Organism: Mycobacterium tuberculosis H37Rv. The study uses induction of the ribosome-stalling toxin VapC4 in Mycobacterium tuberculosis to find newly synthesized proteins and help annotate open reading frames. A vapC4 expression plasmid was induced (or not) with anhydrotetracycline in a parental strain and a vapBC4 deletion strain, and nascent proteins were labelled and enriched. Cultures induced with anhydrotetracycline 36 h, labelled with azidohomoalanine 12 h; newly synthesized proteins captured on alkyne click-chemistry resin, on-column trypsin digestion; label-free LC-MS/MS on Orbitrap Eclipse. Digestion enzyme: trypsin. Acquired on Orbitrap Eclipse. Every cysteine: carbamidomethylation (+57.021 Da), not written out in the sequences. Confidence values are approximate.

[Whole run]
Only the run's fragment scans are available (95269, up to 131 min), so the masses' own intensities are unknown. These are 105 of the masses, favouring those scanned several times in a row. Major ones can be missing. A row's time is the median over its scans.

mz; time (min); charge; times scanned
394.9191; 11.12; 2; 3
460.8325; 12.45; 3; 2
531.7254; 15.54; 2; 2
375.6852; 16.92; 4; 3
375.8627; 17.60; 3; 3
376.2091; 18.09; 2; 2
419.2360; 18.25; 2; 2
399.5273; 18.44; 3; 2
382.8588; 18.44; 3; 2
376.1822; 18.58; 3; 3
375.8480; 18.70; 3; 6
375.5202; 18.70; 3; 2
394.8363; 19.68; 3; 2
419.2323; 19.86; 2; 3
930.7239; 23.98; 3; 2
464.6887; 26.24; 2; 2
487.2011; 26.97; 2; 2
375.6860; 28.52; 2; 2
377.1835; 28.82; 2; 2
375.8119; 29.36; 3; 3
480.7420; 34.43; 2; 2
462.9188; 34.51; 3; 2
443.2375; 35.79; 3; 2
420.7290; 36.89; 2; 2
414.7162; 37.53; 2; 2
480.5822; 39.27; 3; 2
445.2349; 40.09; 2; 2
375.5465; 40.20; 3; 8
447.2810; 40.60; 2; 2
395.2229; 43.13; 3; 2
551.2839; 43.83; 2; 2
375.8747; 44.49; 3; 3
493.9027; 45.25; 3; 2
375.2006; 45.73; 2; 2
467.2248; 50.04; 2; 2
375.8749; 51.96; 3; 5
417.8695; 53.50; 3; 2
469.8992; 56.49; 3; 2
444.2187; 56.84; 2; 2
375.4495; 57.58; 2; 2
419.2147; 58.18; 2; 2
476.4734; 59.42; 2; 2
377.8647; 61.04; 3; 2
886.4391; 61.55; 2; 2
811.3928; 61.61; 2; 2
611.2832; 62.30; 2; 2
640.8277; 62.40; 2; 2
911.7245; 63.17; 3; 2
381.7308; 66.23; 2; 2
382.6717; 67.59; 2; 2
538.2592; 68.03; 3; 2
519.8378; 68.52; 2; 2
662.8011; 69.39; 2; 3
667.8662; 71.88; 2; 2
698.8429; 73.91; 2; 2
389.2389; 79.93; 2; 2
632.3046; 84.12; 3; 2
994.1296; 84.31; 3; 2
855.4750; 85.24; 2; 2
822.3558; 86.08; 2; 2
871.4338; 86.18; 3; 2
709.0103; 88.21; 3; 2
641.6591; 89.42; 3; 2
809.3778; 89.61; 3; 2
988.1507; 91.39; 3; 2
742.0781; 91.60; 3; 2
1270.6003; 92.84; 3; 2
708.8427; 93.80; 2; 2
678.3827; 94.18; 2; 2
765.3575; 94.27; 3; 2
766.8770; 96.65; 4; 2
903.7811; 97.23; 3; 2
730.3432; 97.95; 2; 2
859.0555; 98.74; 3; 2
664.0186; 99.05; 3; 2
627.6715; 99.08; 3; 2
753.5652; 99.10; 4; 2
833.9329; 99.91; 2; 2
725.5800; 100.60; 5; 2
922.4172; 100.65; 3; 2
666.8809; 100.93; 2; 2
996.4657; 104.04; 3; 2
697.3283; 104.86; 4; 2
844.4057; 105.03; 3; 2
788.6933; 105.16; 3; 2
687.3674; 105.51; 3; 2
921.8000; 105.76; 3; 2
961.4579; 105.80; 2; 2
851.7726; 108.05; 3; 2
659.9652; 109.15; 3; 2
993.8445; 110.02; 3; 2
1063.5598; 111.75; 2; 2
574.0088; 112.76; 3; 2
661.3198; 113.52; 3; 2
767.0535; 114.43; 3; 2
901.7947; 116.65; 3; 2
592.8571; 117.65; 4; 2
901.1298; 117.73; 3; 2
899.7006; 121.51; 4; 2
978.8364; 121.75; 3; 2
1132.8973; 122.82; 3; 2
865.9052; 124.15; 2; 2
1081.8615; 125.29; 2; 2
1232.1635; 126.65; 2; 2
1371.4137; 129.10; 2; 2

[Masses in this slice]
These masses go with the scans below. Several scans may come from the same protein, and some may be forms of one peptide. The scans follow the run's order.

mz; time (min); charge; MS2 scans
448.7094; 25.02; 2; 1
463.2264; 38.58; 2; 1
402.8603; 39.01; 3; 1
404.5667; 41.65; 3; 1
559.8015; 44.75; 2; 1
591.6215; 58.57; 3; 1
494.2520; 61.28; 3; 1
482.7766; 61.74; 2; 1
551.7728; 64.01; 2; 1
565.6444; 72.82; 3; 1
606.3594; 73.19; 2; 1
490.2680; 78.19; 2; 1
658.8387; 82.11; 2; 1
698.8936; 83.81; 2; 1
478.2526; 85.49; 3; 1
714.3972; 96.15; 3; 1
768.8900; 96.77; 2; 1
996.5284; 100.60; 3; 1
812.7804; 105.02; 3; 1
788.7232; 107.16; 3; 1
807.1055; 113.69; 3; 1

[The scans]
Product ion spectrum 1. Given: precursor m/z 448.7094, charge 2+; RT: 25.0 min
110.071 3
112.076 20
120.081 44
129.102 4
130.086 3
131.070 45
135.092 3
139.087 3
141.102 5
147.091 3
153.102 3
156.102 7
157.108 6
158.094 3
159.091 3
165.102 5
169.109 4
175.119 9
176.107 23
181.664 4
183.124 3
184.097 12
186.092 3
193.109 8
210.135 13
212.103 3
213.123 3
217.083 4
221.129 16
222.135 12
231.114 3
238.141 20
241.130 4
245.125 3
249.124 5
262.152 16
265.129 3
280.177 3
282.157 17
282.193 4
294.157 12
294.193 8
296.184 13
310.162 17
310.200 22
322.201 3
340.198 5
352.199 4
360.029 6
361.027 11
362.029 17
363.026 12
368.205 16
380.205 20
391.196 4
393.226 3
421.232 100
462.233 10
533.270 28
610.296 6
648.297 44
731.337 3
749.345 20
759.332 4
Candidates, best first:
1) FTDAAESR [0.99]
Assignments:
110.071 3 = none
112.076 20 = none
120.081 44 = immonium F
129.102 4 = none
130.086 3 = none
131.070 45 = none
135.092 3 = none
139.087 3 = none
141.102 5 = none
147.091 3 = none
153.102 3 = none
156.102 7 = none
157.108 6 = y1-18
158.094 3 = y1-17
159.091 3 = none
165.102 5 = none
169.109 4 = none
175.119 9 = y1
176.107 23 = none
181.664 4 = none
183.124 3 = none
184.097 12 = none
186.092 3 = none
193.109 8 = none
210.135 13 = none
212.103 3 = none
213.123 3 = none
217.083 4 = none
221.129 16 = a2
222.135 12 = none
231.114 3 = b2-18
238.141 20 = none
241.130 4 = none
245.125 3 = y2-17
249.124 5 = b2
262.152 16 = y2
265.129 3 = none
280.177 3 = none
282.157 17 = none
282.193 4 = none
294.157 12 = none
294.193 8 = none
296.184 13 = none
310.162 17 = none
310.200 22 = none
322.201 3 = none
340.198 5 = none
352.199 4 = none
360.029 6 = none
361.027 11 = none
362.029 17 = none
363.026 12 = none
368.205 16 = none
380.205 20 = none
391.196 4 = y3
393.226 3 = none
421.232 100 = none
462.233 10 = y4
533.270 28 = y5
610.296 6 = none
648.297 44 = y6
731.337 3 = y7-18
749.345 20 = y7
759.332 4 = none

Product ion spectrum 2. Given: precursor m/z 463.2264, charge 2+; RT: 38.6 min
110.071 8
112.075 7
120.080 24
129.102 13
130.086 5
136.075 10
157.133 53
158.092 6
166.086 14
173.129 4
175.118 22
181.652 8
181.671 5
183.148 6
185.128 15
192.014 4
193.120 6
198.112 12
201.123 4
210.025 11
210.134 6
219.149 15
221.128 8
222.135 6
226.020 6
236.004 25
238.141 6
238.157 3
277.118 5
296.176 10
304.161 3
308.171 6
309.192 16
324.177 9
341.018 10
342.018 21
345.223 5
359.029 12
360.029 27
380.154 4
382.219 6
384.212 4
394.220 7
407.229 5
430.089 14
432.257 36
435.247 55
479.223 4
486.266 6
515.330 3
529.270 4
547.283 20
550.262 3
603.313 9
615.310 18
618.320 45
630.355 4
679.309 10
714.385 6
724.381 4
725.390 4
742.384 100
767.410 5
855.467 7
Candidates, best first:
1) FVEM(ox)VER [0.90]
Assignments:
110.071 8 = none
112.075 7 = none
120.080 24 = immonium F
129.102 13 = none
130.086 5 = none
136.075 10 = none
157.133 53 = none
158.092 6 = y1-17
166.086 14 = none
173.129 4 = none
175.118 22 = y1
181.652 8 = none
181.671 5 = none
183.148 6 = none
185.128 15 = none
192.014 4 = none
193.120 6 = none
198.112 12 = none
201.123 4 = none
210.025 11 = none
210.134 6 = none
219.149 15 = a2
221.128 8 = none
222.135 6 = none
226.020 6 = none
236.004 25 = none
238.141 6 = none
238.157 3 = none
277.118 5 = none
296.176 10 = none
304.161 3 = y2
308.171 6 = none
309.192 16 = none
324.177 9 = none
341.018 10 = none
342.018 21 = none
345.223 5 = none
359.029 12 = none
360.029 27 = none
380.154 4 = none
382.219 6 = none
384.212 4 = none
394.220 7 = none
407.229 5 = none
430.089 14 = none
432.257 36 = none
435.247 55 = none
479.223 4 = none
486.266 6 = y4-64
515.330 3 = none
529.270 4 = none
547.283 20 = none
550.262 3 = y4
603.313 9 = none
615.310 18 = y5-64
618.320 45 = none
630.355 4 = none
679.309 10 = y5
714.385 6 = none
724.381 4 = none
725.390 4 = none
742.384 100 = none
767.410 5 = none
855.467 7 = none

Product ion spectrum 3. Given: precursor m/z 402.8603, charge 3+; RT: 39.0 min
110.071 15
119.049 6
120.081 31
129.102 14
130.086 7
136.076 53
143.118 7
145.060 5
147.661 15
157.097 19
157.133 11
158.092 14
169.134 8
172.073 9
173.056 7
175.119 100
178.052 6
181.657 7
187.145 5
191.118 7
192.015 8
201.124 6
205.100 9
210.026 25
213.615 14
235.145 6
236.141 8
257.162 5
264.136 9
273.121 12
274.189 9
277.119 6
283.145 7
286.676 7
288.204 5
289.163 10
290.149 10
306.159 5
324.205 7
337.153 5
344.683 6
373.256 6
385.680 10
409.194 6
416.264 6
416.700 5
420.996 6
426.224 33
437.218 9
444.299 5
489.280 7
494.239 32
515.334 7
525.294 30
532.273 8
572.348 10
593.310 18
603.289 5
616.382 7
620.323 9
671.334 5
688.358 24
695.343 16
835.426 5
Candidates, best first:
1) DGQAFYVHNR [0.99]
Assignments:
110.071 15 = immonium H
119.049 6 = none
120.081 31 = immonium F
129.102 14 = none
130.086 7 = none
136.076 53 = immonium Y
143.118 7 = none
145.060 5 = a2
147.661 15 = none
157.097 19 = none
157.133 11 = none
158.092 14 = y1-17
169.134 8 = none
172.073 9 = none
173.056 7 = b2
175.119 100 = y1
178.052 6 = none
181.657 7 = none
187.145 5 = none
191.118 7 = none
192.015 8 = none
201.124 6 = none
205.100 9 = y3-17^2
210.026 25 = none
213.615 14 = y3^2
235.145 6 = none
236.141 8 = none
257.162 5 = none
264.136 9 = none
273.121 12 = a3
274.189 9 = none
277.119 6 = none
283.145 7 = none
286.676 7 = none
288.204 5 = none
289.163 10 = y2
290.149 10 = none
306.159 5 = none
324.205 7 = none
337.153 5 = none
344.683 6 = y5^2
373.256 6 = none
385.680 10 = none
409.194 6 = y3-17
416.264 6 = none
416.700 5 = none
420.996 6 = none
426.224 33 = y3
437.218 9 = none
444.299 5 = none
489.280 7 = none
494.239 32 = none
515.334 7 = none
525.294 30 = y4
532.273 8 = none
572.348 10 = none
593.310 18 = none
603.289 5 = none
616.382 7 = none
620.323 9 = none
671.334 5 = y5-17
688.358 24 = y5
695.343 16 = none
835.426 5 = y6

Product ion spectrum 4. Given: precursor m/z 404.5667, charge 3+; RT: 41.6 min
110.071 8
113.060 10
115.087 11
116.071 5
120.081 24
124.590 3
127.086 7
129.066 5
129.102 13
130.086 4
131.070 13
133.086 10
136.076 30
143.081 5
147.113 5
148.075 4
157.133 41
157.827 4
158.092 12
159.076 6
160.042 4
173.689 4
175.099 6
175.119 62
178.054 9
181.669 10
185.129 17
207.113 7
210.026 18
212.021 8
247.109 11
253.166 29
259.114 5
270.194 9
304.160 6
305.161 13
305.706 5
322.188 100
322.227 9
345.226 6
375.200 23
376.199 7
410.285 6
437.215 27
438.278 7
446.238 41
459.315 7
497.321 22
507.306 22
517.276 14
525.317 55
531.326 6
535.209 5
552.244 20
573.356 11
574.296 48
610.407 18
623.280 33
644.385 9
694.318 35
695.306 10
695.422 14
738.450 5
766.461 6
Candidates, best first:
1) LRPASIGAAAER [0.99]
Assignments:
110.071 8 = none
113.060 10 = none
115.087 11 = none
116.071 5 = none
120.081 24 = none
124.590 3 = none
127.086 7 = b2-17^2
129.066 5 = none
129.102 13 = none
130.086 4 = none
131.070 13 = none
133.086 10 = none
136.076 30 = none
143.081 5 = none
147.113 5 = none
148.075 4 = none
157.133 41 = none
157.827 4 = none
158.092 12 = y1-17
159.076 6 = none
160.042 4 = none
173.689 4 = none
175.099 6 = none
175.119 62 = y1
178.054 9 = none
181.669 10 = none
185.129 17 = none
207.113 7 = none
210.026 18 = none
212.021 8 = none
247.109 11 = none
253.166 29 = b2-17
259.114 5 = none
270.194 9 = b2
304.160 6 = y2
305.161 13 = none
305.706 5 = none
322.188 100 = none
322.227 9 = none
345.226 6 = none
375.200 23 = y3
376.199 7 = none
410.285 6 = none
437.215 27 = none
438.278 7 = none
446.238 41 = y4
459.315 7 = none
497.321 22 = a5
507.306 22 = b5-18
517.276 14 = y5
525.317 55 = b5
531.326 6 = none
535.209 5 = none
552.244 20 = none
573.356 11 = none
574.296 48 = y6
610.407 18 = none
623.280 33 = none
644.385 9 = none
694.318 35 = none
695.306 10 = none
695.422 14 = b7
738.450 5 = none
766.461 6 = b8
Probable co-eluting peptide: LAADDFR, 2+, precursor 404.20. Ions: b2 185.129; y2 322.188; y3 437.215; y4 552.244; y5 623.280; y6 694.318

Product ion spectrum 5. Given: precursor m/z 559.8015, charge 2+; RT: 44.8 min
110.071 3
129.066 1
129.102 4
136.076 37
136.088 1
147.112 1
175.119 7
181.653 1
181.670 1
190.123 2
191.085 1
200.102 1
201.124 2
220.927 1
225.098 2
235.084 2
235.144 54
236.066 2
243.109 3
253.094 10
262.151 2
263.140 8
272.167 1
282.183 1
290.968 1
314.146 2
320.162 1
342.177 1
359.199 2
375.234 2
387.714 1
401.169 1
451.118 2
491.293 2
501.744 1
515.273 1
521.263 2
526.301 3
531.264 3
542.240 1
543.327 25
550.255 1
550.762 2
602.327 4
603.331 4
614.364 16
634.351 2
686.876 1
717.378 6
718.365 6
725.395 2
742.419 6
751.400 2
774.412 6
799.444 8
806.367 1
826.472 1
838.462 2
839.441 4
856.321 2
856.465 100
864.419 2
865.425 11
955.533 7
Candidates, best first:
1) YVGGQAPALSR [0.99]
Assignments:
110.071 3 = none
129.066 1 = none
129.102 4 = none
136.076 37 = immonium Y
136.088 1 = none
147.112 1 = none
175.119 7 = y1
181.653 1 = none
181.670 1 = none
190.123 2 = none
191.085 1 = none
200.102 1 = int. QA
201.124 2 = int. LS
220.927 1 = none
225.098 2 = none
235.084 2 = none
235.144 54 = a2
236.066 2 = none
243.109 3 = int. GGQ
253.094 10 = none
262.151 2 = y2
263.140 8 = b2
272.167 1 = y5^2
282.183 1 = int. PAL
290.968 1 = none
314.146 2 = int. GGQA
320.162 1 = b3
342.177 1 = int. VGGQ
359.199 2 = none
375.234 2 = y3
387.714 1 = none
401.169 1 = none
451.118 2 = none
491.293 2 = none
501.744 1 = none
515.273 1 = none
521.263 2 = none
526.301 3 = y5-17
531.264 3 = none
542.240 1 = none
543.327 25 = y5
550.255 1 = none
550.762 2 = none
602.327 4 = none
603.331 4 = none
614.364 16 = y6
634.351 2 = none
686.876 1 = none
717.378 6 = none
718.365 6 = none
725.395 2 = y7-17
742.419 6 = y7
751.400 2 = none
774.412 6 = none
799.444 8 = y8
806.367 1 = none
826.472 1 = none
838.462 2 = y9-18
839.441 4 = b9-18
856.321 2 = none
856.465 100 = y9
864.419 2 = none
865.425 11 = none
955.533 7 = y10

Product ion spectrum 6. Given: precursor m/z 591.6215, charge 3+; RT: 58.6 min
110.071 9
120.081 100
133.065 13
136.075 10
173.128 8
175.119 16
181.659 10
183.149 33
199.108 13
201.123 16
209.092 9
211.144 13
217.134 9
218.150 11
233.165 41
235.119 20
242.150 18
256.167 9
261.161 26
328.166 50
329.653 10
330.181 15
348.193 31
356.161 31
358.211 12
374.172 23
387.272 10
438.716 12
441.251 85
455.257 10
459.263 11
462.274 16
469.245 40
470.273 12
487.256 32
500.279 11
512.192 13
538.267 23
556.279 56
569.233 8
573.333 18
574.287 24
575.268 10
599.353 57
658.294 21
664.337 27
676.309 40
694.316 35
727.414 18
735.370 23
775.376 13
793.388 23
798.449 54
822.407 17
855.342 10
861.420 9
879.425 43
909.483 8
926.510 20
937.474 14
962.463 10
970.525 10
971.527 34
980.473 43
Candidates, best first:
1) HPAAESTVTGSASDMLAK [0.99]
Assignments:
110.071 9 = immonium H
120.081 100 = none
133.065 13 = none
136.075 10 = none
173.128 8 = none
175.119 16 = none
181.659 10 = none
183.149 33 = none
199.108 13 = none
201.123 16 = y2-17
209.092 9 = none
211.144 13 = none
217.134 9 = none
218.150 11 = y2
233.165 41 = none
235.119 20 = b2
242.150 18 = none
256.167 9 = none
261.161 26 = none
328.166 50 = none
329.653 10 = none
330.181 15 = none
348.193 31 = none
356.161 31 = none
358.211 12 = none
374.172 23 = none
387.272 10 = none
438.716 12 = b9-18^2
441.251 85 = none
455.257 10 = none
459.263 11 = none
462.274 16 = y4
469.245 40 = none
470.273 12 = none
487.256 32 = none
500.279 11 = none
512.192 13 = none
538.267 23 = none
556.279 56 = none
569.233 8 = none
573.333 18 = none
574.287 24 = none
575.268 10 = b6-18
599.353 57 = none
658.294 21 = none
664.337 27 = y6
676.309 40 = b7-18
694.316 35 = b7
727.414 18 = none
735.370 23 = y7
775.376 13 = b8-18
793.388 23 = b8
798.449 54 = none
822.407 17 = y8
855.342 10 = none
861.420 9 = y9-18
879.425 43 = y9
909.483 8 = none
926.510 20 = none
937.474 14 = none
962.463 10 = y10-18
970.525 10 = none
971.527 34 = none
980.473 43 = y10
Probable co-eluting peptide: AALQAQPDLVR, 2+, precursor 591.34. Ions: y1 175.119; b3 256.167; y3 387.272; y5 599.353; y6 727.414; y7 798.449; y8 926.510

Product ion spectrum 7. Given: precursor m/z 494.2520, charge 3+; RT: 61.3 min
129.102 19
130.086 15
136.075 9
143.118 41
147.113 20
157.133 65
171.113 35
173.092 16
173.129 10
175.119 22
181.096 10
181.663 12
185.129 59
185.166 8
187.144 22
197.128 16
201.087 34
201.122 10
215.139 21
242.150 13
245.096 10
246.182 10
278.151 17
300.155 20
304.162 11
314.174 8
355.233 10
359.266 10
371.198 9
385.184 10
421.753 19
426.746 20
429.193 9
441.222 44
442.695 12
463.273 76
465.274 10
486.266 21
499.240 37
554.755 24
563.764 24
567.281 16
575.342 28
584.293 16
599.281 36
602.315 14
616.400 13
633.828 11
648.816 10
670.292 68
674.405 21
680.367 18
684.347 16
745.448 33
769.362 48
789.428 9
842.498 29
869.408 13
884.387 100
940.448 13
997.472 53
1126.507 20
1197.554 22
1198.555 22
Candidates, best first:
1) IAVAELDVNDHER [0.99]
Assignments:
129.102 19 = none
130.086 15 = none
136.075 9 = none
143.118 41 = int. AV-28
147.113 20 = none
157.133 65 = a2
171.113 35 = int. AV
173.092 16 = int. AE-28
173.129 10 = none
175.119 22 = y1
181.096 10 = none
181.663 12 = none
185.129 59 = b2
185.166 8 = none
187.144 22 = none
197.128 16 = none
201.087 34 = int. AE
201.122 10 = none
215.139 21 = none
242.150 13 = int. AVA
245.096 10 = none
246.182 10 = none
278.151 17 = none
300.155 20 = int. VAE
304.162 11 = y2
314.174 8 = int. AEL
355.233 10 = b4
359.266 10 = none
371.198 9 = none
385.184 10 = y6^2
421.753 19 = none
426.746 20 = none
429.193 9 = none
441.222 44 = y3
442.695 12 = y7^2
463.273 76 = none
465.274 10 = none
486.266 21 = none
499.240 37 = y8^2
554.755 24 = y9-18^2
563.764 24 = y9^2
567.281 16 = none
575.342 28 = none
584.293 16 = none
599.281 36 = y10^2
602.315 14 = none
616.400 13 = none
633.828 11 = none
648.816 10 = y11^2
670.292 68 = y5
674.405 21 = none
680.367 18 = none
684.347 16 = none
745.448 33 = none
769.362 48 = y6
789.428 9 = none
842.498 29 = none
869.408 13 = none
884.387 100 = y7
940.448 13 = none
997.472 53 = y8
1126.507 20 = y9
1197.554 22 = y10
1198.555 22 = y10 iso1

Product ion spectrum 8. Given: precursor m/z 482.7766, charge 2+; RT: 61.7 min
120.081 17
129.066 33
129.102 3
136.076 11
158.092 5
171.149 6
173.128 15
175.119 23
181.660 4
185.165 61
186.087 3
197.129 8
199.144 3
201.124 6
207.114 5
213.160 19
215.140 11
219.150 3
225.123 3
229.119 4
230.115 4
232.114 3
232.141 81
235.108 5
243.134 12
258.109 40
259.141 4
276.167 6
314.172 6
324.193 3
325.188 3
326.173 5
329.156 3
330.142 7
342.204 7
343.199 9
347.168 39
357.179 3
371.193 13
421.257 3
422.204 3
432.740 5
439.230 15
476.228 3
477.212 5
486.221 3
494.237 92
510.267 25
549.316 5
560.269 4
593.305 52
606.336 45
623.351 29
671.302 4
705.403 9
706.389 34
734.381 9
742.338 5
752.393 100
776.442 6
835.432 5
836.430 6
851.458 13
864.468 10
Candidates, best first:
1) LVELAYTR [0.99]
Assignments:
120.081 17 = none
129.066 33 = none
129.102 3 = none
136.076 11 = immonium Y
158.092 5 = y1-17
171.149 6 = none
173.128 15 = none
175.119 23 = y1
181.660 4 = none
185.165 61 = a2
186.087 3 = none
197.129 8 = none
199.144 3 = none
201.124 6 = none
207.114 5 = none
213.160 19 = b2
215.140 11 = none
219.150 3 = none
225.123 3 = none
229.119 4 = none
230.115 4 = none
232.114 3 = none
232.141 81 = none
235.108 5 = none
243.134 12 = none
258.109 40 = none
259.141 4 = y2-17
276.167 6 = y2
314.172 6 = none
324.193 3 = b3-18
325.188 3 = none
326.173 5 = none
329.156 3 = none
330.142 7 = none
342.204 7 = b3
343.199 9 = none
347.168 39 = none
357.179 3 = none
371.193 13 = none
421.257 3 = none
422.204 3 = y3-17
432.740 5 = none
439.230 15 = y3
476.228 3 = none
477.212 5 = none
486.221 3 = none
494.237 92 = none
510.267 25 = y4
549.316 5 = none
560.269 4 = none
593.305 52 = none
606.336 45 = none
623.351 29 = y5
671.302 4 = none
705.403 9 = none
706.389 34 = none
734.381 9 = y6-18
742.338 5 = none
752.393 100 = y6
776.442 6 = none
835.432 5 = none
836.430 6 = none
851.458 13 = y7
864.468 10 = none
Probable co-eluting peptide: VVDGDGQAVGGAFVR, 3+, precursor 482.92. Ions: b2 199.144; b3 314.172; b4 371.193; y3 421.257; b5 486.221; y5 549.316; y6 606.336; b7 671.302; y7 705.403; b8 742.338; y8 776.442

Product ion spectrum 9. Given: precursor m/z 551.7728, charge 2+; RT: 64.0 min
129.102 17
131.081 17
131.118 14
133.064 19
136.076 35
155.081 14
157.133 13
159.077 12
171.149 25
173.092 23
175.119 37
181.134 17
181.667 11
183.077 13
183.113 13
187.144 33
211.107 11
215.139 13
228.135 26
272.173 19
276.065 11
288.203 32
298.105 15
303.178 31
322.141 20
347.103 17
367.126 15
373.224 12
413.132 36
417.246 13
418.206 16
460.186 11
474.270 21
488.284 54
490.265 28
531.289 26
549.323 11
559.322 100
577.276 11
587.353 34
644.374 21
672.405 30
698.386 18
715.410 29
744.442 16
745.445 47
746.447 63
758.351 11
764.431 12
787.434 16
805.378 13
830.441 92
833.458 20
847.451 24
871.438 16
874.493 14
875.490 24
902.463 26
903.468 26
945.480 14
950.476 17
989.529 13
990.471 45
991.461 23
Candidates, best first:
1) EADDLAAELR [0.99]
Assignments:
129.102 17 = none
131.081 17 = none
131.118 14 = none
133.064 19 = none
136.076 35 = none
155.081 14 = none
157.133 13 = none
159.077 12 = none
171.149 25 = none
173.092 23 = a2
175.119 37 = y1
181.134 17 = none
181.667 11 = none
183.077 13 = b2-18
183.113 13 = none
187.144 33 = none
211.107 11 = none
215.139 13 = none
228.135 26 = none
272.173 19 = none
276.065 11 = none
288.203 32 = y2
298.105 15 = b3-18
303.178 31 = none
322.141 20 = none
347.103 17 = none
367.126 15 = none
373.224 12 = none
413.132 36 = b4-18
417.246 13 = y3
418.206 16 = none
460.186 11 = none
474.270 21 = none
488.284 54 = y4
490.265 28 = none
531.289 26 = none
549.323 11 = none
559.322 100 = y5
577.276 11 = none
587.353 34 = none
644.374 21 = none
672.405 30 = y6
698.386 18 = none
715.410 29 = none
744.442 16 = none
745.445 47 = none
746.447 63 = none
758.351 11 = none
764.431 12 = none
787.434 16 = y7
805.378 13 = none
830.441 92 = none
833.458 20 = none
847.451 24 = none
871.438 16 = none
874.493 14 = none
875.490 24 = none
902.463 26 = y8
903.468 26 = y8 iso1
945.480 14 = none
950.476 17 = none
989.529 13 = none
990.471 45 = none
991.461 23 = none

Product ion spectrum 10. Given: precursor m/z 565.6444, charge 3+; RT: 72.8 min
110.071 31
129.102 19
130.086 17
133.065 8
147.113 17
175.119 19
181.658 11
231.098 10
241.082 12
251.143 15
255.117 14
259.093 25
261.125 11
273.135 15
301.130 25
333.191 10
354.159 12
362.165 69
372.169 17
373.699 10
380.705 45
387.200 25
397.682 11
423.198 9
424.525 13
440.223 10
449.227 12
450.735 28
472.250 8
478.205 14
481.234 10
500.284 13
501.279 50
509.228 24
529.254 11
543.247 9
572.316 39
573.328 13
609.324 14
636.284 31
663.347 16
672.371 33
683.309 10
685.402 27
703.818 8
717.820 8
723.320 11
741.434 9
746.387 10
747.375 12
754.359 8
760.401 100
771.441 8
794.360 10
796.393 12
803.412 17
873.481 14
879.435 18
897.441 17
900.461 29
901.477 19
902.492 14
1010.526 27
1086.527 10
Candidates, best first:
1) AGGRPDELTLIAPASAR [0.99]
Assignments:
110.071 31 = none
129.102 19 = none
130.086 17 = none
133.065 8 = none
147.113 17 = none
175.119 19 = y1
181.658 11 = none
231.098 10 = none
241.082 12 = none
251.143 15 = y5^2
255.117 14 = none
259.093 25 = none
261.125 11 = none
273.135 15 = none
301.130 25 = none
333.191 10 = y3
354.159 12 = none
362.165 69 = none
372.169 17 = none
373.699 10 = none
380.705 45 = none
387.200 25 = y4-17
397.682 11 = none
423.198 9 = none
424.525 13 = none
440.223 10 = b9-18^2
449.227 12 = b9^2
450.735 28 = none
472.250 8 = none
478.205 14 = none
481.234 10 = none
500.284 13 = none
501.279 50 = y5
509.228 24 = none
529.254 11 = none
543.247 9 = none
572.316 39 = y6
573.328 13 = none
609.324 14 = none
636.284 31 = none
663.347 16 = none
672.371 33 = none
683.309 10 = b7
685.402 27 = y7
703.818 8 = none
717.820 8 = none
723.320 11 = none
741.434 9 = none
746.387 10 = none
747.375 12 = none
754.359 8 = none
760.401 100 = none
771.441 8 = none
794.360 10 = none
796.393 12 = b8
803.412 17 = none
873.481 14 = none
879.435 18 = b9-18
897.441 17 = b9
900.461 29 = none
901.477 19 = none
902.492 14 = none
1010.526 27 = b10
1086.527 10 = none
Probable co-eluting peptide: HYAHVDAPGHADYIK, 3+, precursor 565.27. Ions: y1 147.113; b2 301.130; b3 372.169; b4 509.228; y5 609.324; b6 723.320; y6 746.387; b7 794.360; y8 900.461; y10 1086.527

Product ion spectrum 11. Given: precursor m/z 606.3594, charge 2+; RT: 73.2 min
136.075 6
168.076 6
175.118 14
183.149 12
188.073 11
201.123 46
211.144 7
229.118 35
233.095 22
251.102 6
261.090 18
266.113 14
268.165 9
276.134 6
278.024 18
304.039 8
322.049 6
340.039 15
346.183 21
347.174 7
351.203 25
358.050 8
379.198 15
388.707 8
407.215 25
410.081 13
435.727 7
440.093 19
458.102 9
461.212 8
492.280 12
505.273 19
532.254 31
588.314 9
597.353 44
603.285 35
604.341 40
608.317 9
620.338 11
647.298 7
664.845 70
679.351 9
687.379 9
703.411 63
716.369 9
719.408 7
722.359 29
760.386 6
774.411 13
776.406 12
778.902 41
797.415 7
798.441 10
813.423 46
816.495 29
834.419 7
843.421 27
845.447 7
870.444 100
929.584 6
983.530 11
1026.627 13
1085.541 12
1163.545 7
Candidates, best first:
1) QGPLLVVTATGR [0.99]
Assignments:
136.075 6 = none
168.076 6 = b2-18
175.118 14 = y1
183.149 12 = none
188.073 11 = none
201.123 46 = none
211.144 7 = none
229.118 35 = none
233.095 22 = none
251.102 6 = none
261.090 18 = none
266.113 14 = b3-17
268.165 9 = int. GPL
276.134 6 = none
278.024 18 = none
304.039 8 = none
322.049 6 = none
340.039 15 = none
346.183 21 = none
347.174 7 = none
351.203 25 = none
358.050 8 = none
379.198 15 = b4-17
388.707 8 = none
407.215 25 = none
410.081 13 = none
435.727 7 = none
440.093 19 = none
458.102 9 = none
461.212 8 = none
492.280 12 = b5-17
505.273 19 = y5
532.254 31 = none
588.314 9 = none
597.353 44 = p-18^2
603.285 35 = none
604.341 40 = y6
608.317 9 = none
620.338 11 = none
647.298 7 = none
664.845 70 = none
679.351 9 = none
687.379 9 = none
703.411 63 = y7
716.369 9 = none
719.408 7 = none
722.359 29 = none
760.386 6 = none
774.411 13 = none
776.406 12 = none
778.902 41 = none
797.415 7 = none
798.441 10 = none
813.423 46 = none
816.495 29 = y8
834.419 7 = none
843.421 27 = none
845.447 7 = none
870.444 100 = none
929.584 6 = y9
983.530 11 = none
1026.627 13 = y10
1085.541 12 = none
1163.545 7 = none
Probable co-eluting peptide: DLIGPLAADGNR, 2+, precursor 606.32. Ions: b2 229.118; y3 346.183; y4 461.212; y6 603.285; y7 716.369; y8 813.423; y9 870.444; y10 983.530

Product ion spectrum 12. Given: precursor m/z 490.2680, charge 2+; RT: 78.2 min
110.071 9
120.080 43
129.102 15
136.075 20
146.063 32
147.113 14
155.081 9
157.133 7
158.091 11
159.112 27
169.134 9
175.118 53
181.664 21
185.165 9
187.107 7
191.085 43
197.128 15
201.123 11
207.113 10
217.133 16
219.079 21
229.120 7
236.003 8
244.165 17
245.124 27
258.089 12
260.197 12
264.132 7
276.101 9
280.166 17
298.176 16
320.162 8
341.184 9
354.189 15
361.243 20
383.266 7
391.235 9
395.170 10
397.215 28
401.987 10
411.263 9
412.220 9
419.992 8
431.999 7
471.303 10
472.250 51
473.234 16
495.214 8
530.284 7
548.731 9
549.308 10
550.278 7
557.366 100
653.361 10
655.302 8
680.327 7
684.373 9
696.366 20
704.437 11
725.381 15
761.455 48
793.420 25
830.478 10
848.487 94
Candidates, best first:
1) MSGFPVTIK [0.99]
Assignments:
110.071 9 = none
120.080 43 = immonium F
129.102 15 = y1-18
136.075 20 = none
146.063 32 = none
147.113 14 = y1
155.081 9 = none
157.133 7 = none
158.091 11 = none
159.112 27 = none
169.134 9 = none
175.118 53 = none
181.664 21 = none
185.165 9 = none
187.107 7 = none
191.085 43 = a2
197.128 15 = none
201.123 11 = none
207.113 10 = none
217.133 16 = none
219.079 21 = b2
229.120 7 = none
236.003 8 = none
244.165 17 = none
245.124 27 = none
258.089 12 = b3-18
260.197 12 = y2
264.132 7 = none
276.101 9 = b3
280.166 17 = int. PVT-18
298.176 16 = int. PVT
320.162 8 = none
341.184 9 = none
354.189 15 = none
361.243 20 = y3
383.266 7 = none
391.235 9 = none
395.170 10 = none
397.215 28 = none
401.987 10 = none
411.263 9 = int. PVTI
412.220 9 = none
419.992 8 = none
431.999 7 = none
471.303 10 = none
472.250 51 = none
473.234 16 = none
495.214 8 = none
530.284 7 = none
548.731 9 = none
549.308 10 = none
550.278 7 = none
557.366 100 = y5
653.361 10 = none
655.302 8 = none
680.327 7 = none
684.373 9 = none
696.366 20 = none
704.437 11 = y6
725.381 15 = none
761.455 48 = y7
793.420 25 = none
830.478 10 = y8-18
848.487 94 = y8

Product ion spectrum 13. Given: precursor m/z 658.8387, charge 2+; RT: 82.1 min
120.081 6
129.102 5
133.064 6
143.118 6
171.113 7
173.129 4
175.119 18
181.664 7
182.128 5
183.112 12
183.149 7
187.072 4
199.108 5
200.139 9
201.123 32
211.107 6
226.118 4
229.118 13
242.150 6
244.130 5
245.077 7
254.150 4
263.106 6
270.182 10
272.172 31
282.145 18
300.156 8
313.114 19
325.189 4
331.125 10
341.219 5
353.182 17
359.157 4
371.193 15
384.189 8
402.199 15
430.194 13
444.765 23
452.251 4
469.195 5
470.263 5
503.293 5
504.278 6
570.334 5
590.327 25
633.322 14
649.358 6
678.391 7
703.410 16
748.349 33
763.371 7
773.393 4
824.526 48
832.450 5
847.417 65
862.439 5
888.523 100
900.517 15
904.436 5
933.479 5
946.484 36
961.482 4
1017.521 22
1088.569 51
Candidates, best first:
1) EVAAVVDELTDR [0.99]
Assignments:
120.081 6 = none
129.102 5 = none
133.064 6 = none
143.118 6 = int. VA-28
171.113 7 = int. VA
173.129 4 = none
175.119 18 = y1
181.664 7 = none
182.128 5 = none
183.112 12 = none
183.149 7 = none
187.072 4 = none
199.108 5 = none
200.139 9 = none
201.123 32 = a2
211.107 6 = b2-18
226.118 4 = none
229.118 13 = b2
242.150 6 = int. VAA
244.130 5 = none
245.077 7 = int. DE
254.150 4 = none
263.106 6 = none
270.182 10 = int. AVV
272.172 31 = none
282.145 18 = b3-18
300.156 8 = b3
313.114 19 = none
325.189 4 = none
331.125 10 = none
341.219 5 = int. VAAV
353.182 17 = b4-18
359.157 4 = none
371.193 15 = b4
384.189 8 = none
402.199 15 = none
430.194 13 = none
444.765 23 = none
452.251 4 = b5-18
469.195 5 = none
470.263 5 = b5
503.293 5 = none
504.278 6 = y4
570.334 5 = none
590.327 25 = none
633.322 14 = y5
649.358 6 = none
678.391 7 = none
703.410 16 = none
748.349 33 = y6
763.371 7 = none
773.393 4 = none
824.526 48 = none
832.450 5 = none
847.417 65 = y7
862.439 5 = none
888.523 100 = none
900.517 15 = none
904.436 5 = none
933.479 5 = none
946.484 36 = y8
961.482 4 = none
1017.521 22 = y9
1088.569 51 = y10
Probable co-eluting peptide: ADSGVPIVM(ox)LTAK, 2+, precursor 659.36. Ions: b2 187.072; b4 331.125; b5 430.194; y6 678.391; y8 888.523

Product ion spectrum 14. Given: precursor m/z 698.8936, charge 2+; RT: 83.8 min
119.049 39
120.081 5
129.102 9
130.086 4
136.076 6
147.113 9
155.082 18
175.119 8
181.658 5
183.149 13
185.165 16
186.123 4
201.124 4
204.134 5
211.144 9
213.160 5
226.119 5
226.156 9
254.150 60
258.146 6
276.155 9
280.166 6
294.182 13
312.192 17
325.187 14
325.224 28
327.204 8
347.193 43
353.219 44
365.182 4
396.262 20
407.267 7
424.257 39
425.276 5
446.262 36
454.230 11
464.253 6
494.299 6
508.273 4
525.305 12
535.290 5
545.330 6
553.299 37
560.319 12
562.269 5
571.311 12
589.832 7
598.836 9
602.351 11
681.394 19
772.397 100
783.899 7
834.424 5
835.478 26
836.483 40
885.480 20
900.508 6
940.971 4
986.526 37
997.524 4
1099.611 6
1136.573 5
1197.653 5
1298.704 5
Candidates, best first:
1) LSPLTLPDSAQVR [0.99]
Assignments:
119.049 39 = none
120.081 5 = none
129.102 9 = none
130.086 4 = none
136.076 6 = none
147.113 9 = none
155.082 18 = none
175.119 8 = y1
181.658 5 = none
183.149 13 = none
185.165 16 = none
186.123 4 = none
201.124 4 = b2
204.134 5 = none
211.144 9 = none
213.160 5 = none
226.119 5 = none
226.156 9 = none
254.150 60 = none
258.146 6 = none
276.155 9 = none
280.166 6 = b3-18
294.182 13 = int. PLT-18
312.192 17 = int. PLT
325.187 14 = none
325.224 28 = none
327.204 8 = none
347.193 43 = none
353.219 44 = none
365.182 4 = none
396.262 20 = none
407.267 7 = none
424.257 39 = none
425.276 5 = int. PLTL
446.262 36 = none
454.230 11 = none
464.253 6 = none
494.299 6 = b5-18
508.273 4 = none
525.305 12 = none
535.290 5 = none
545.330 6 = none
553.299 37 = none
560.319 12 = y5
562.269 5 = none
571.311 12 = none
589.832 7 = y11-18^2
598.836 9 = y11^2
602.351 11 = none
681.394 19 = none
772.397 100 = y7
783.899 7 = none
834.424 5 = none
835.478 26 = none
836.483 40 = none
885.480 20 = y8
900.508 6 = none
940.971 4 = none
986.526 37 = y9
997.524 4 = none
1099.611 6 = y10
1136.573 5 = none
1197.653 5 = none
1298.704 5 = none

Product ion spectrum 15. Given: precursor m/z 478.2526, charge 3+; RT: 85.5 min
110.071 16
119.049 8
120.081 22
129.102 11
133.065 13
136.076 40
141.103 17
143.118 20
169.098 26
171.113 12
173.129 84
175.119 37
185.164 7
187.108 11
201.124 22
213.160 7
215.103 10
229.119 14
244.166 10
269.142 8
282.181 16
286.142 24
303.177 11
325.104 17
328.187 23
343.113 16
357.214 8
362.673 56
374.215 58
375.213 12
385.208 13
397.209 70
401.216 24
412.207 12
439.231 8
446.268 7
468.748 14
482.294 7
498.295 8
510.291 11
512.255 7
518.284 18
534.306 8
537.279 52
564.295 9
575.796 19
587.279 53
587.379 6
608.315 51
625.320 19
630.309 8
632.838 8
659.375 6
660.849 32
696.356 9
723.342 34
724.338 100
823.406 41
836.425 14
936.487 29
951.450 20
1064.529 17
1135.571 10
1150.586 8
Candidates, best first:
1) TVPALDIDAYAQR [0.99]
Assignments:
110.071 16 = none
119.049 8 = none
120.081 22 = none
129.102 11 = none
133.065 13 = none
136.076 40 = immonium Y
141.103 17 = none
143.118 20 = none
169.098 26 = none
171.113 12 = none
173.129 84 = a2
175.119 37 = y1
185.164 7 = none
187.108 11 = none
201.124 22 = b2
213.160 7 = none
215.103 10 = none
229.119 14 = none
244.166 10 = none
269.142 8 = y4^2
282.181 16 = int. PAL
286.142 24 = none
303.177 11 = y2
325.104 17 = none
328.187 23 = none
343.113 16 = none
357.214 8 = none
362.673 56 = none
374.215 58 = y3
375.213 12 = none
385.208 13 = none
397.209 70 = int. PALD
401.216 24 = none
412.207 12 = none
439.231 8 = none
446.268 7 = none
468.748 14 = none
482.294 7 = b5
498.295 8 = none
510.291 11 = int. PALDI
512.255 7 = none
518.284 18 = none
534.306 8 = none
537.279 52 = y4
564.295 9 = none
575.796 19 = none
587.279 53 = none
587.379 6 = none
608.315 51 = y5
625.320 19 = int. PALDID
630.309 8 = none
632.838 8 = none
659.375 6 = none
660.849 32 = none
696.356 9 = none
723.342 34 = y6
724.338 100 = none
823.406 41 = none
836.425 14 = y7
936.487 29 = none
951.450 20 = y8
1064.529 17 = y9
1135.571 10 = y10
1150.586 8 = none
Probable co-eluting peptide: LGLDVLVHGEPER, 3+, precursor 478.60. Ions: b2 171.113; y3 401.216; b5 498.295; y5 587.279; y6 724.338; y7 823.406; y8 936.487; y10 1150.586

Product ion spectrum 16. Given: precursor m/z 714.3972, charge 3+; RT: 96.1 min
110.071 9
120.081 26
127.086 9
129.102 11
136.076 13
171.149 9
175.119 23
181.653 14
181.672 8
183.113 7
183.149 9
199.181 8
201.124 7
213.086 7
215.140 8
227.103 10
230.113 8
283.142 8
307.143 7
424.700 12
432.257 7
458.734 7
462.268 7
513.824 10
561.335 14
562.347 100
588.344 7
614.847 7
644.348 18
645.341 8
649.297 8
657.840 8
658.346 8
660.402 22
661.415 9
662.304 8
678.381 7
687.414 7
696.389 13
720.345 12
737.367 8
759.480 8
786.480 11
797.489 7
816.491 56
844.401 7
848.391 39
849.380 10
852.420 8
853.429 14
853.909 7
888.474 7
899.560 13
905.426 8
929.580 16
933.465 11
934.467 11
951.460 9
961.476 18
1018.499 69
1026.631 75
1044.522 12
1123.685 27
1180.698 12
Candidates, best first:
1) LAHPDDAQLGPPLGVVVTSVR [0.99]
Assignments:
110.071 9 = immonium H
120.081 26 = none
127.086 9 = none
129.102 11 = none
136.076 13 = none
171.149 9 = none
175.119 23 = y1
181.653 14 = none
181.672 8 = none
183.113 7 = int. VT-18
183.149 9 = none
199.181 8 = none
201.124 7 = int. VT
213.086 7 = int. PD
215.140 8 = none
227.103 10 = none
230.113 8 = none
283.142 8 = none
307.143 7 = none
424.700 12 = b8^2
432.257 7 = none
458.734 7 = none
462.268 7 = y4
513.824 10 = y10^2
561.335 14 = y5
562.347 100 = y11^2
588.344 7 = none
614.847 7 = none
644.348 18 = none
645.341 8 = none
649.297 8 = b6
657.840 8 = none
658.346 8 = none
660.402 22 = y6
661.415 9 = none
662.304 8 = none
678.381 7 = none
687.414 7 = none
696.389 13 = none
720.345 12 = none
737.367 8 = none
759.480 8 = y7
786.480 11 = none
797.489 7 = none
816.491 56 = y8
844.401 7 = none
848.391 39 = b8
849.380 10 = none
852.420 8 = none
853.429 14 = none
853.909 7 = none
888.474 7 = none
899.560 13 = none
905.426 8 = none
929.580 16 = y9
933.465 11 = none
934.467 11 = none
951.460 9 = none
961.476 18 = b9
1018.499 69 = b10
1026.631 75 = y10
1044.522 12 = none
1123.685 27 = y11
1180.698 12 = y12

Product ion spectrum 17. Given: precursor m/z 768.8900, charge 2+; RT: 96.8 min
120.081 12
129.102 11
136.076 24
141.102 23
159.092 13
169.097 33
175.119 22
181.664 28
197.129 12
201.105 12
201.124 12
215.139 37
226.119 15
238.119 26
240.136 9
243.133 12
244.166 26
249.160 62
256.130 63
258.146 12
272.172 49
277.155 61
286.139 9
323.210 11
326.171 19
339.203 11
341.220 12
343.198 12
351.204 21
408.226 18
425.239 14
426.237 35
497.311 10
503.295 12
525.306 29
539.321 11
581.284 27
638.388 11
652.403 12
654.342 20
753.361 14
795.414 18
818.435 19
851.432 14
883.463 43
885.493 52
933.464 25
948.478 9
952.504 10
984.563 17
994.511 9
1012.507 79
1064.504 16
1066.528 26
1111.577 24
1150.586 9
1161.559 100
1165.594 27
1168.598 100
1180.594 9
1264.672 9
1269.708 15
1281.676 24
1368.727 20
Candidates, best first:
1) LYVPMDSLDQLSR [0.99]
Assignments:
120.081 12 = none
129.102 11 = none
136.076 24 = immonium Y
141.102 23 = none
159.092 13 = none
169.097 33 = none
175.119 22 = y1
181.664 28 = none
197.129 12 = none
201.105 12 = none
201.124 12 = none
215.139 37 = none
226.119 15 = none
238.119 26 = none
240.136 9 = none
243.133 12 = none
244.166 26 = none
249.160 62 = a2
256.130 63 = none
258.146 12 = none
272.172 49 = none
277.155 61 = b2
286.139 9 = none
323.210 11 = none
326.171 19 = none
339.203 11 = none
341.220 12 = none
343.198 12 = none
351.204 21 = none
408.226 18 = none
425.239 14 = none
426.237 35 = none
497.311 10 = none
503.295 12 = y4
525.306 29 = none
539.321 11 = none
581.284 27 = y10^2
638.388 11 = none
652.403 12 = none
654.342 20 = none
753.361 14 = none
795.414 18 = none
818.435 19 = y7
851.432 14 = none
883.463 43 = none
885.493 52 = none
933.464 25 = y8
948.478 9 = none
952.504 10 = none
984.563 17 = none
994.511 9 = none
1012.507 79 = none
1064.504 16 = y9
1066.528 26 = none
1111.577 24 = none
1150.586 9 = none
1161.559 100 = y10
1165.594 27 = none
1168.598 100 = none
1180.594 9 = none
1264.672 9 = none
1269.708 15 = none
1281.676 24 = none
1368.727 20 = none
Probable co-eluting peptide: ELASWEPDLVVNTGDNLAHPK, 3+, precursor 769.05. Ions: b2 243.133; y2 244.166; y8 851.432; y10 1066.528; y11 1165.594; y12 1264.672

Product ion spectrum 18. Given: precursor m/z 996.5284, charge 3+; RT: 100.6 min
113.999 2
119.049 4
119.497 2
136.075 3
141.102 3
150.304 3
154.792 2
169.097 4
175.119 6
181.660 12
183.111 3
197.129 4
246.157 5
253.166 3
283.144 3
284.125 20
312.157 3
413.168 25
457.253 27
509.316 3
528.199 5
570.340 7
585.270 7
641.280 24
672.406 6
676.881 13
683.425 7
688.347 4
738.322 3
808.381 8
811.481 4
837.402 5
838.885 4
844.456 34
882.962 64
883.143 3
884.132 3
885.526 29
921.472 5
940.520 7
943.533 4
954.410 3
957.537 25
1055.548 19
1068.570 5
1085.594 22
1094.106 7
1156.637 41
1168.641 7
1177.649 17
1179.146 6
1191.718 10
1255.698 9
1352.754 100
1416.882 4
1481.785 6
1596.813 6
Candidates, best first:
1) LSESDTPAGMLDPGQAPKPGVVGVLQGPLR at M+1 [0.60]
2) something else [0.40]
Assignments:
113.999 2 = none
119.049 4 = none
119.497 2 = none
136.075 3 = none
141.102 3 = none
150.304 3 = none
154.792 2 = none
169.097 4 = none
175.119 6 = y1
181.660 12 = none
183.111 3 = b2-18
197.129 4 = none
246.157 5 = none
253.166 3 = none
283.144 3 = none
284.125 20 = none
312.157 3 = b3-18
413.168 25 = none
457.253 27 = none
509.316 3 = none
528.199 5 = none
570.340 7 = y5
585.270 7 = none
641.280 24 = none
672.406 6 = none
676.881 13 = none
683.425 7 = y6
688.347 4 = none
738.322 3 = none
808.381 8 = none
811.481 4 = none
837.402 5 = none
838.885 4 = none
844.456 34 = none
882.962 64 = none
883.143 3 = none
884.132 3 = none
885.526 29 = y18^2
921.472 5 = none
940.520 7 = none
943.533 4 = none
954.410 3 = none
957.537 25 = none
1055.548 19 = none
1068.570 5 = none
1085.594 22 = none
1094.106 7 = none
1156.637 41 = none
1168.641 7 = y24-18^2
1177.649 17 = y24^2
1179.146 6 = none
1191.718 10 = y12
1255.698 9 = none
1352.754 100 = none
1416.882 4 = y14
1481.785 6 = none
1596.813 6 = none

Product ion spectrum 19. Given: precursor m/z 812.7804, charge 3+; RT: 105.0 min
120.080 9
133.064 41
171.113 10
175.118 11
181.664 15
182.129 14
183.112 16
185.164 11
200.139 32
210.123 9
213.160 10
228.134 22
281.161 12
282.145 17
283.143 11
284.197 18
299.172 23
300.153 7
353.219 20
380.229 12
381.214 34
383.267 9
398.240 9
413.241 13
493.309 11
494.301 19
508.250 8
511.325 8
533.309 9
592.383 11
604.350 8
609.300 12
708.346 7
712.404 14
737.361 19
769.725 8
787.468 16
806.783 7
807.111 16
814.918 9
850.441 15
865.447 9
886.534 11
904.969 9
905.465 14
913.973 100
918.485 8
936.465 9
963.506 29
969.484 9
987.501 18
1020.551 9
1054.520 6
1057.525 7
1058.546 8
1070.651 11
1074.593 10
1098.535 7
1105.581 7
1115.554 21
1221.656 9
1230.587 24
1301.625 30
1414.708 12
Candidates, best first:
1) QVAVLVPTTLLADQHLQTFGER [0.99]
Assignments:
120.080 9 = immonium F
133.064 41 = none
171.113 10 = int. VA
175.118 11 = y1
181.664 15 = none
182.129 14 = none
183.112 16 = none
185.164 11 = int. VL-28
200.139 32 = a2
210.123 9 = b2-18
213.160 10 = int. VL
228.134 22 = b2
281.161 12 = b3-18
282.145 17 = b3-17
283.143 11 = none
284.197 18 = int. AVL
299.172 23 = b3
300.153 7 = int. PTT
353.219 20 = none
380.229 12 = b4-18
381.214 34 = b4-17
383.267 9 = int. VAVL
398.240 9 = b4
413.241 13 = int. PTTL
493.309 11 = b5-18
494.301 19 = b5-17
508.250 8 = y4
511.325 8 = b5
533.309 9 = none
592.383 11 = b6-18
604.350 8 = none
609.300 12 = y5
708.346 7 = none
712.404 14 = none
737.361 19 = y6
769.725 8 = none
787.468 16 = none
806.783 7 = p-18^3
807.111 16 = p-17^3
814.918 9 = y14^2
850.441 15 = y7
865.447 9 = y15^2
886.534 11 = none
904.969 9 = y16-18^2
905.465 14 = y16-17^2
913.973 100 = y16^2
918.485 8 = none
936.465 9 = none
963.506 29 = y17^2
969.484 9 = y8-18
987.501 18 = y8
1020.551 9 = none
1054.520 6 = none
1057.525 7 = none
1058.546 8 = none
1070.651 11 = none
1074.593 10 = none
1098.535 7 = y9-17
1105.581 7 = none
1115.554 21 = y9
1221.656 9 = none
1230.587 24 = y10
1301.625 30 = y11
1414.708 12 = y12

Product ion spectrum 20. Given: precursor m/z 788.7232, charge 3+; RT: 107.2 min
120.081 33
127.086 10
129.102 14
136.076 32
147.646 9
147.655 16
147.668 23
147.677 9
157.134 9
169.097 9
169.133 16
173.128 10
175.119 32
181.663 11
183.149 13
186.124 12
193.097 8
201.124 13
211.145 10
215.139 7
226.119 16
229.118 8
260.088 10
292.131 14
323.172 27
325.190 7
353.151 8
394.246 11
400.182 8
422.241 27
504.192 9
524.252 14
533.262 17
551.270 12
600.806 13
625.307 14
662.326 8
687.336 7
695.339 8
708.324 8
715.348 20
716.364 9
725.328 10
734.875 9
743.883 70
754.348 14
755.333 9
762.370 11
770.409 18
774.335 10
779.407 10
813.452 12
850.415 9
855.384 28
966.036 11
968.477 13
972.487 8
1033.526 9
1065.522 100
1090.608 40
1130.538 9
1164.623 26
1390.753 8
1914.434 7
Candidates, best first:
1) GYAYFLYPPQVPLTETAYDR [0.90]
Assignments:
120.081 33 = immonium F
127.086 10 = none
129.102 14 = none
136.076 32 = immonium Y
147.646 9 = none
147.655 16 = none
147.668 23 = none
147.677 9 = none
157.134 9 = none
169.097 9 = none
169.133 16 = none
173.128 10 = none
175.119 32 = y1
181.663 11 = none
183.149 13 = none
186.124 12 = none
193.097 8 = a2
201.124 13 = none
211.145 10 = none
215.139 7 = none
226.119 16 = none
229.118 8 = none
260.088 10 = none
292.131 14 = b3
323.172 27 = int. PPQ
325.190 7 = int. PQV
353.151 8 = none
394.246 11 = none
400.182 8 = none
422.241 27 = int. PPQV
504.192 9 = none
524.252 14 = y4
533.262 17 = y9^2
551.270 12 = none
600.806 13 = none
625.307 14 = none
662.326 8 = none
687.336 7 = none
695.339 8 = none
708.324 8 = none
715.348 20 = b6
716.364 9 = none
725.328 10 = none
734.875 9 = y13-18^2
743.883 70 = y13^2
754.348 14 = y6
755.333 9 = none
762.370 11 = none
770.409 18 = none
774.335 10 = none
779.407 10 = none
813.452 12 = none
850.415 9 = none
855.384 28 = y7
966.036 11 = none
968.477 13 = y8
972.487 8 = none
1033.526 9 = none
1065.522 100 = y9
1090.608 40 = none
1130.538 9 = none
1164.623 26 = none
1390.753 8 = none
1914.434 7 = none

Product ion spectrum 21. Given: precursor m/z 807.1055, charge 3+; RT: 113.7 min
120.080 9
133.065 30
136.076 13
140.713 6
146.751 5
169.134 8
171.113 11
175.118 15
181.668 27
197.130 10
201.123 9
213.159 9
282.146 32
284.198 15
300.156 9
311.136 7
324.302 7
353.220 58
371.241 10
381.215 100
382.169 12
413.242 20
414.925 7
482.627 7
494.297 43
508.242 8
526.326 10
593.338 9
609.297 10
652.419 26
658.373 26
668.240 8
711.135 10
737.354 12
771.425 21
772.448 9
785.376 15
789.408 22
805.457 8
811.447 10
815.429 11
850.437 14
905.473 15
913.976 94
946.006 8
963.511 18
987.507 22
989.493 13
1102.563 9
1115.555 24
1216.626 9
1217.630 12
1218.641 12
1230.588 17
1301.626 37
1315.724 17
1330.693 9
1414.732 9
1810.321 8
Compared with scan 19, the neutral mass is about 17.02 Da lighter. Recurring here: that scan's y7, y8, y9, y10, y11, y12, y16^2 and y17^2. Shifted by that mass: that scan's b3 to 282.146, b4 to 381.215, b5 to 494.297.
Candidates, best first:
1) (pyro)-QVAVLVPTTLLADQHLQTFGER [0.99]
Assignments:
120.080 9 = immonium F
133.065 30 = none
136.076 13 = none
140.713 6 = none
146.751 5 = none
169.134 8 = int. VP-28
171.113 11 = int. VA
175.118 15 = y1
181.668 27 = none
197.130 10 = int. VP
201.123 9 = none
213.159 9 = int. VL
282.146 32 = b3
284.198 15 = int. AVL
300.156 9 = int. PTT
311.136 7 = none
324.302 7 = none
353.220 58 = a4
371.241 10 = none
381.215 100 = b4
382.169 12 = none
413.242 20 = int. PTTL
414.925 7 = none
482.627 7 = none
494.297 43 = b5
508.242 8 = y4
526.326 10 = int. PTTLL
593.338 9 = none
609.297 10 = y5
652.419 26 = none
658.373 26 = none
668.240 8 = none
711.135 10 = none
737.354 12 = y6
771.425 21 = none
772.448 9 = none
785.376 15 = none
789.408 22 = none
805.457 8 = none
811.447 10 = none
815.429 11 = none
850.437 14 = y7
905.473 15 = y16-17^2
913.976 94 = y16^2
946.006 8 = none
963.511 18 = y17^2
987.507 22 = y8
989.493 13 = none
1102.563 9 = none
1115.555 24 = y9
1216.626 9 = none
1217.630 12 = none
1218.641 12 = none
1230.588 17 = y10
1301.626 37 = y11
1315.724 17 = none
1330.693 9 = none
1414.732 9 = y12
1810.321 8 = none

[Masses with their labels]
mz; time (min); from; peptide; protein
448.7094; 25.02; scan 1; FTDAAESR; mfd
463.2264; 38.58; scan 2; FVEM(ox)VER; mfd
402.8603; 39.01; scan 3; DGQAFYVHNR; mfd
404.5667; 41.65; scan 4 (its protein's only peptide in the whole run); LRPASIGAAAER; Rv1288 (rests on one peptide)
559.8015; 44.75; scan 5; YVGGQAPALSR; mfd
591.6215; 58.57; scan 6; HPAAESTVTGSASDMLAK; mfd
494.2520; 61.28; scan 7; IAVAELDVNDHER; Rv0945
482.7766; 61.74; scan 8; LVELAYTR; mfd
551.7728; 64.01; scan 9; EADDLAAELR; mfd
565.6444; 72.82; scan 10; AGGRPDELTLIAPASAR; mfd
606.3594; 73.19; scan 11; QGPLLVVTATGR; mfd
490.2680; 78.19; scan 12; MSGFPVTIK; mfd
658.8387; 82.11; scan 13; EVAAVVDELTDR; mfd
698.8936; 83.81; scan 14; LSPLTLPDSAQVR; mfd
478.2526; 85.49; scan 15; TVPALDIDAYAQR; Rv0298
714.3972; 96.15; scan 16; LAHPDDAQLGPPLGVVVTSVR; mfd
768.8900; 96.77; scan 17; LYVPMDSLDQLSR; mfd
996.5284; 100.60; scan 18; LSESDTPAGMLDPGQAPKPGVVGVLQGPLR at M+1 (uncertain); mfd, if the peptide is right
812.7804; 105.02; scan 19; QVAVLVPTTLLADQHLQTFGER; mfd
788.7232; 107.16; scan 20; GYAYFLYPPQVPLTETAYDR; mfd
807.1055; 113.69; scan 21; (pyro)-QVAVLVPTTLLADQHLQTFGER; mfd

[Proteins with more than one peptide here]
- Scans 1, 2, 3, 5, 6, 8, 9, 10, 11, 12, 13, 14, 16, 17, 19, 20 and 21: 16 peptides of Transcription-repair-coupling factor (mfd, P9WMQ5). These scans cover residues 33-49, 59-80, 118-138, 171-178, 262-279, 534-540, 569-592, 699-729, 734-741, 857-866, 958-977, 1092-1103 and 1142-1154 of its 1234 residues. Scan 18 may belong here too.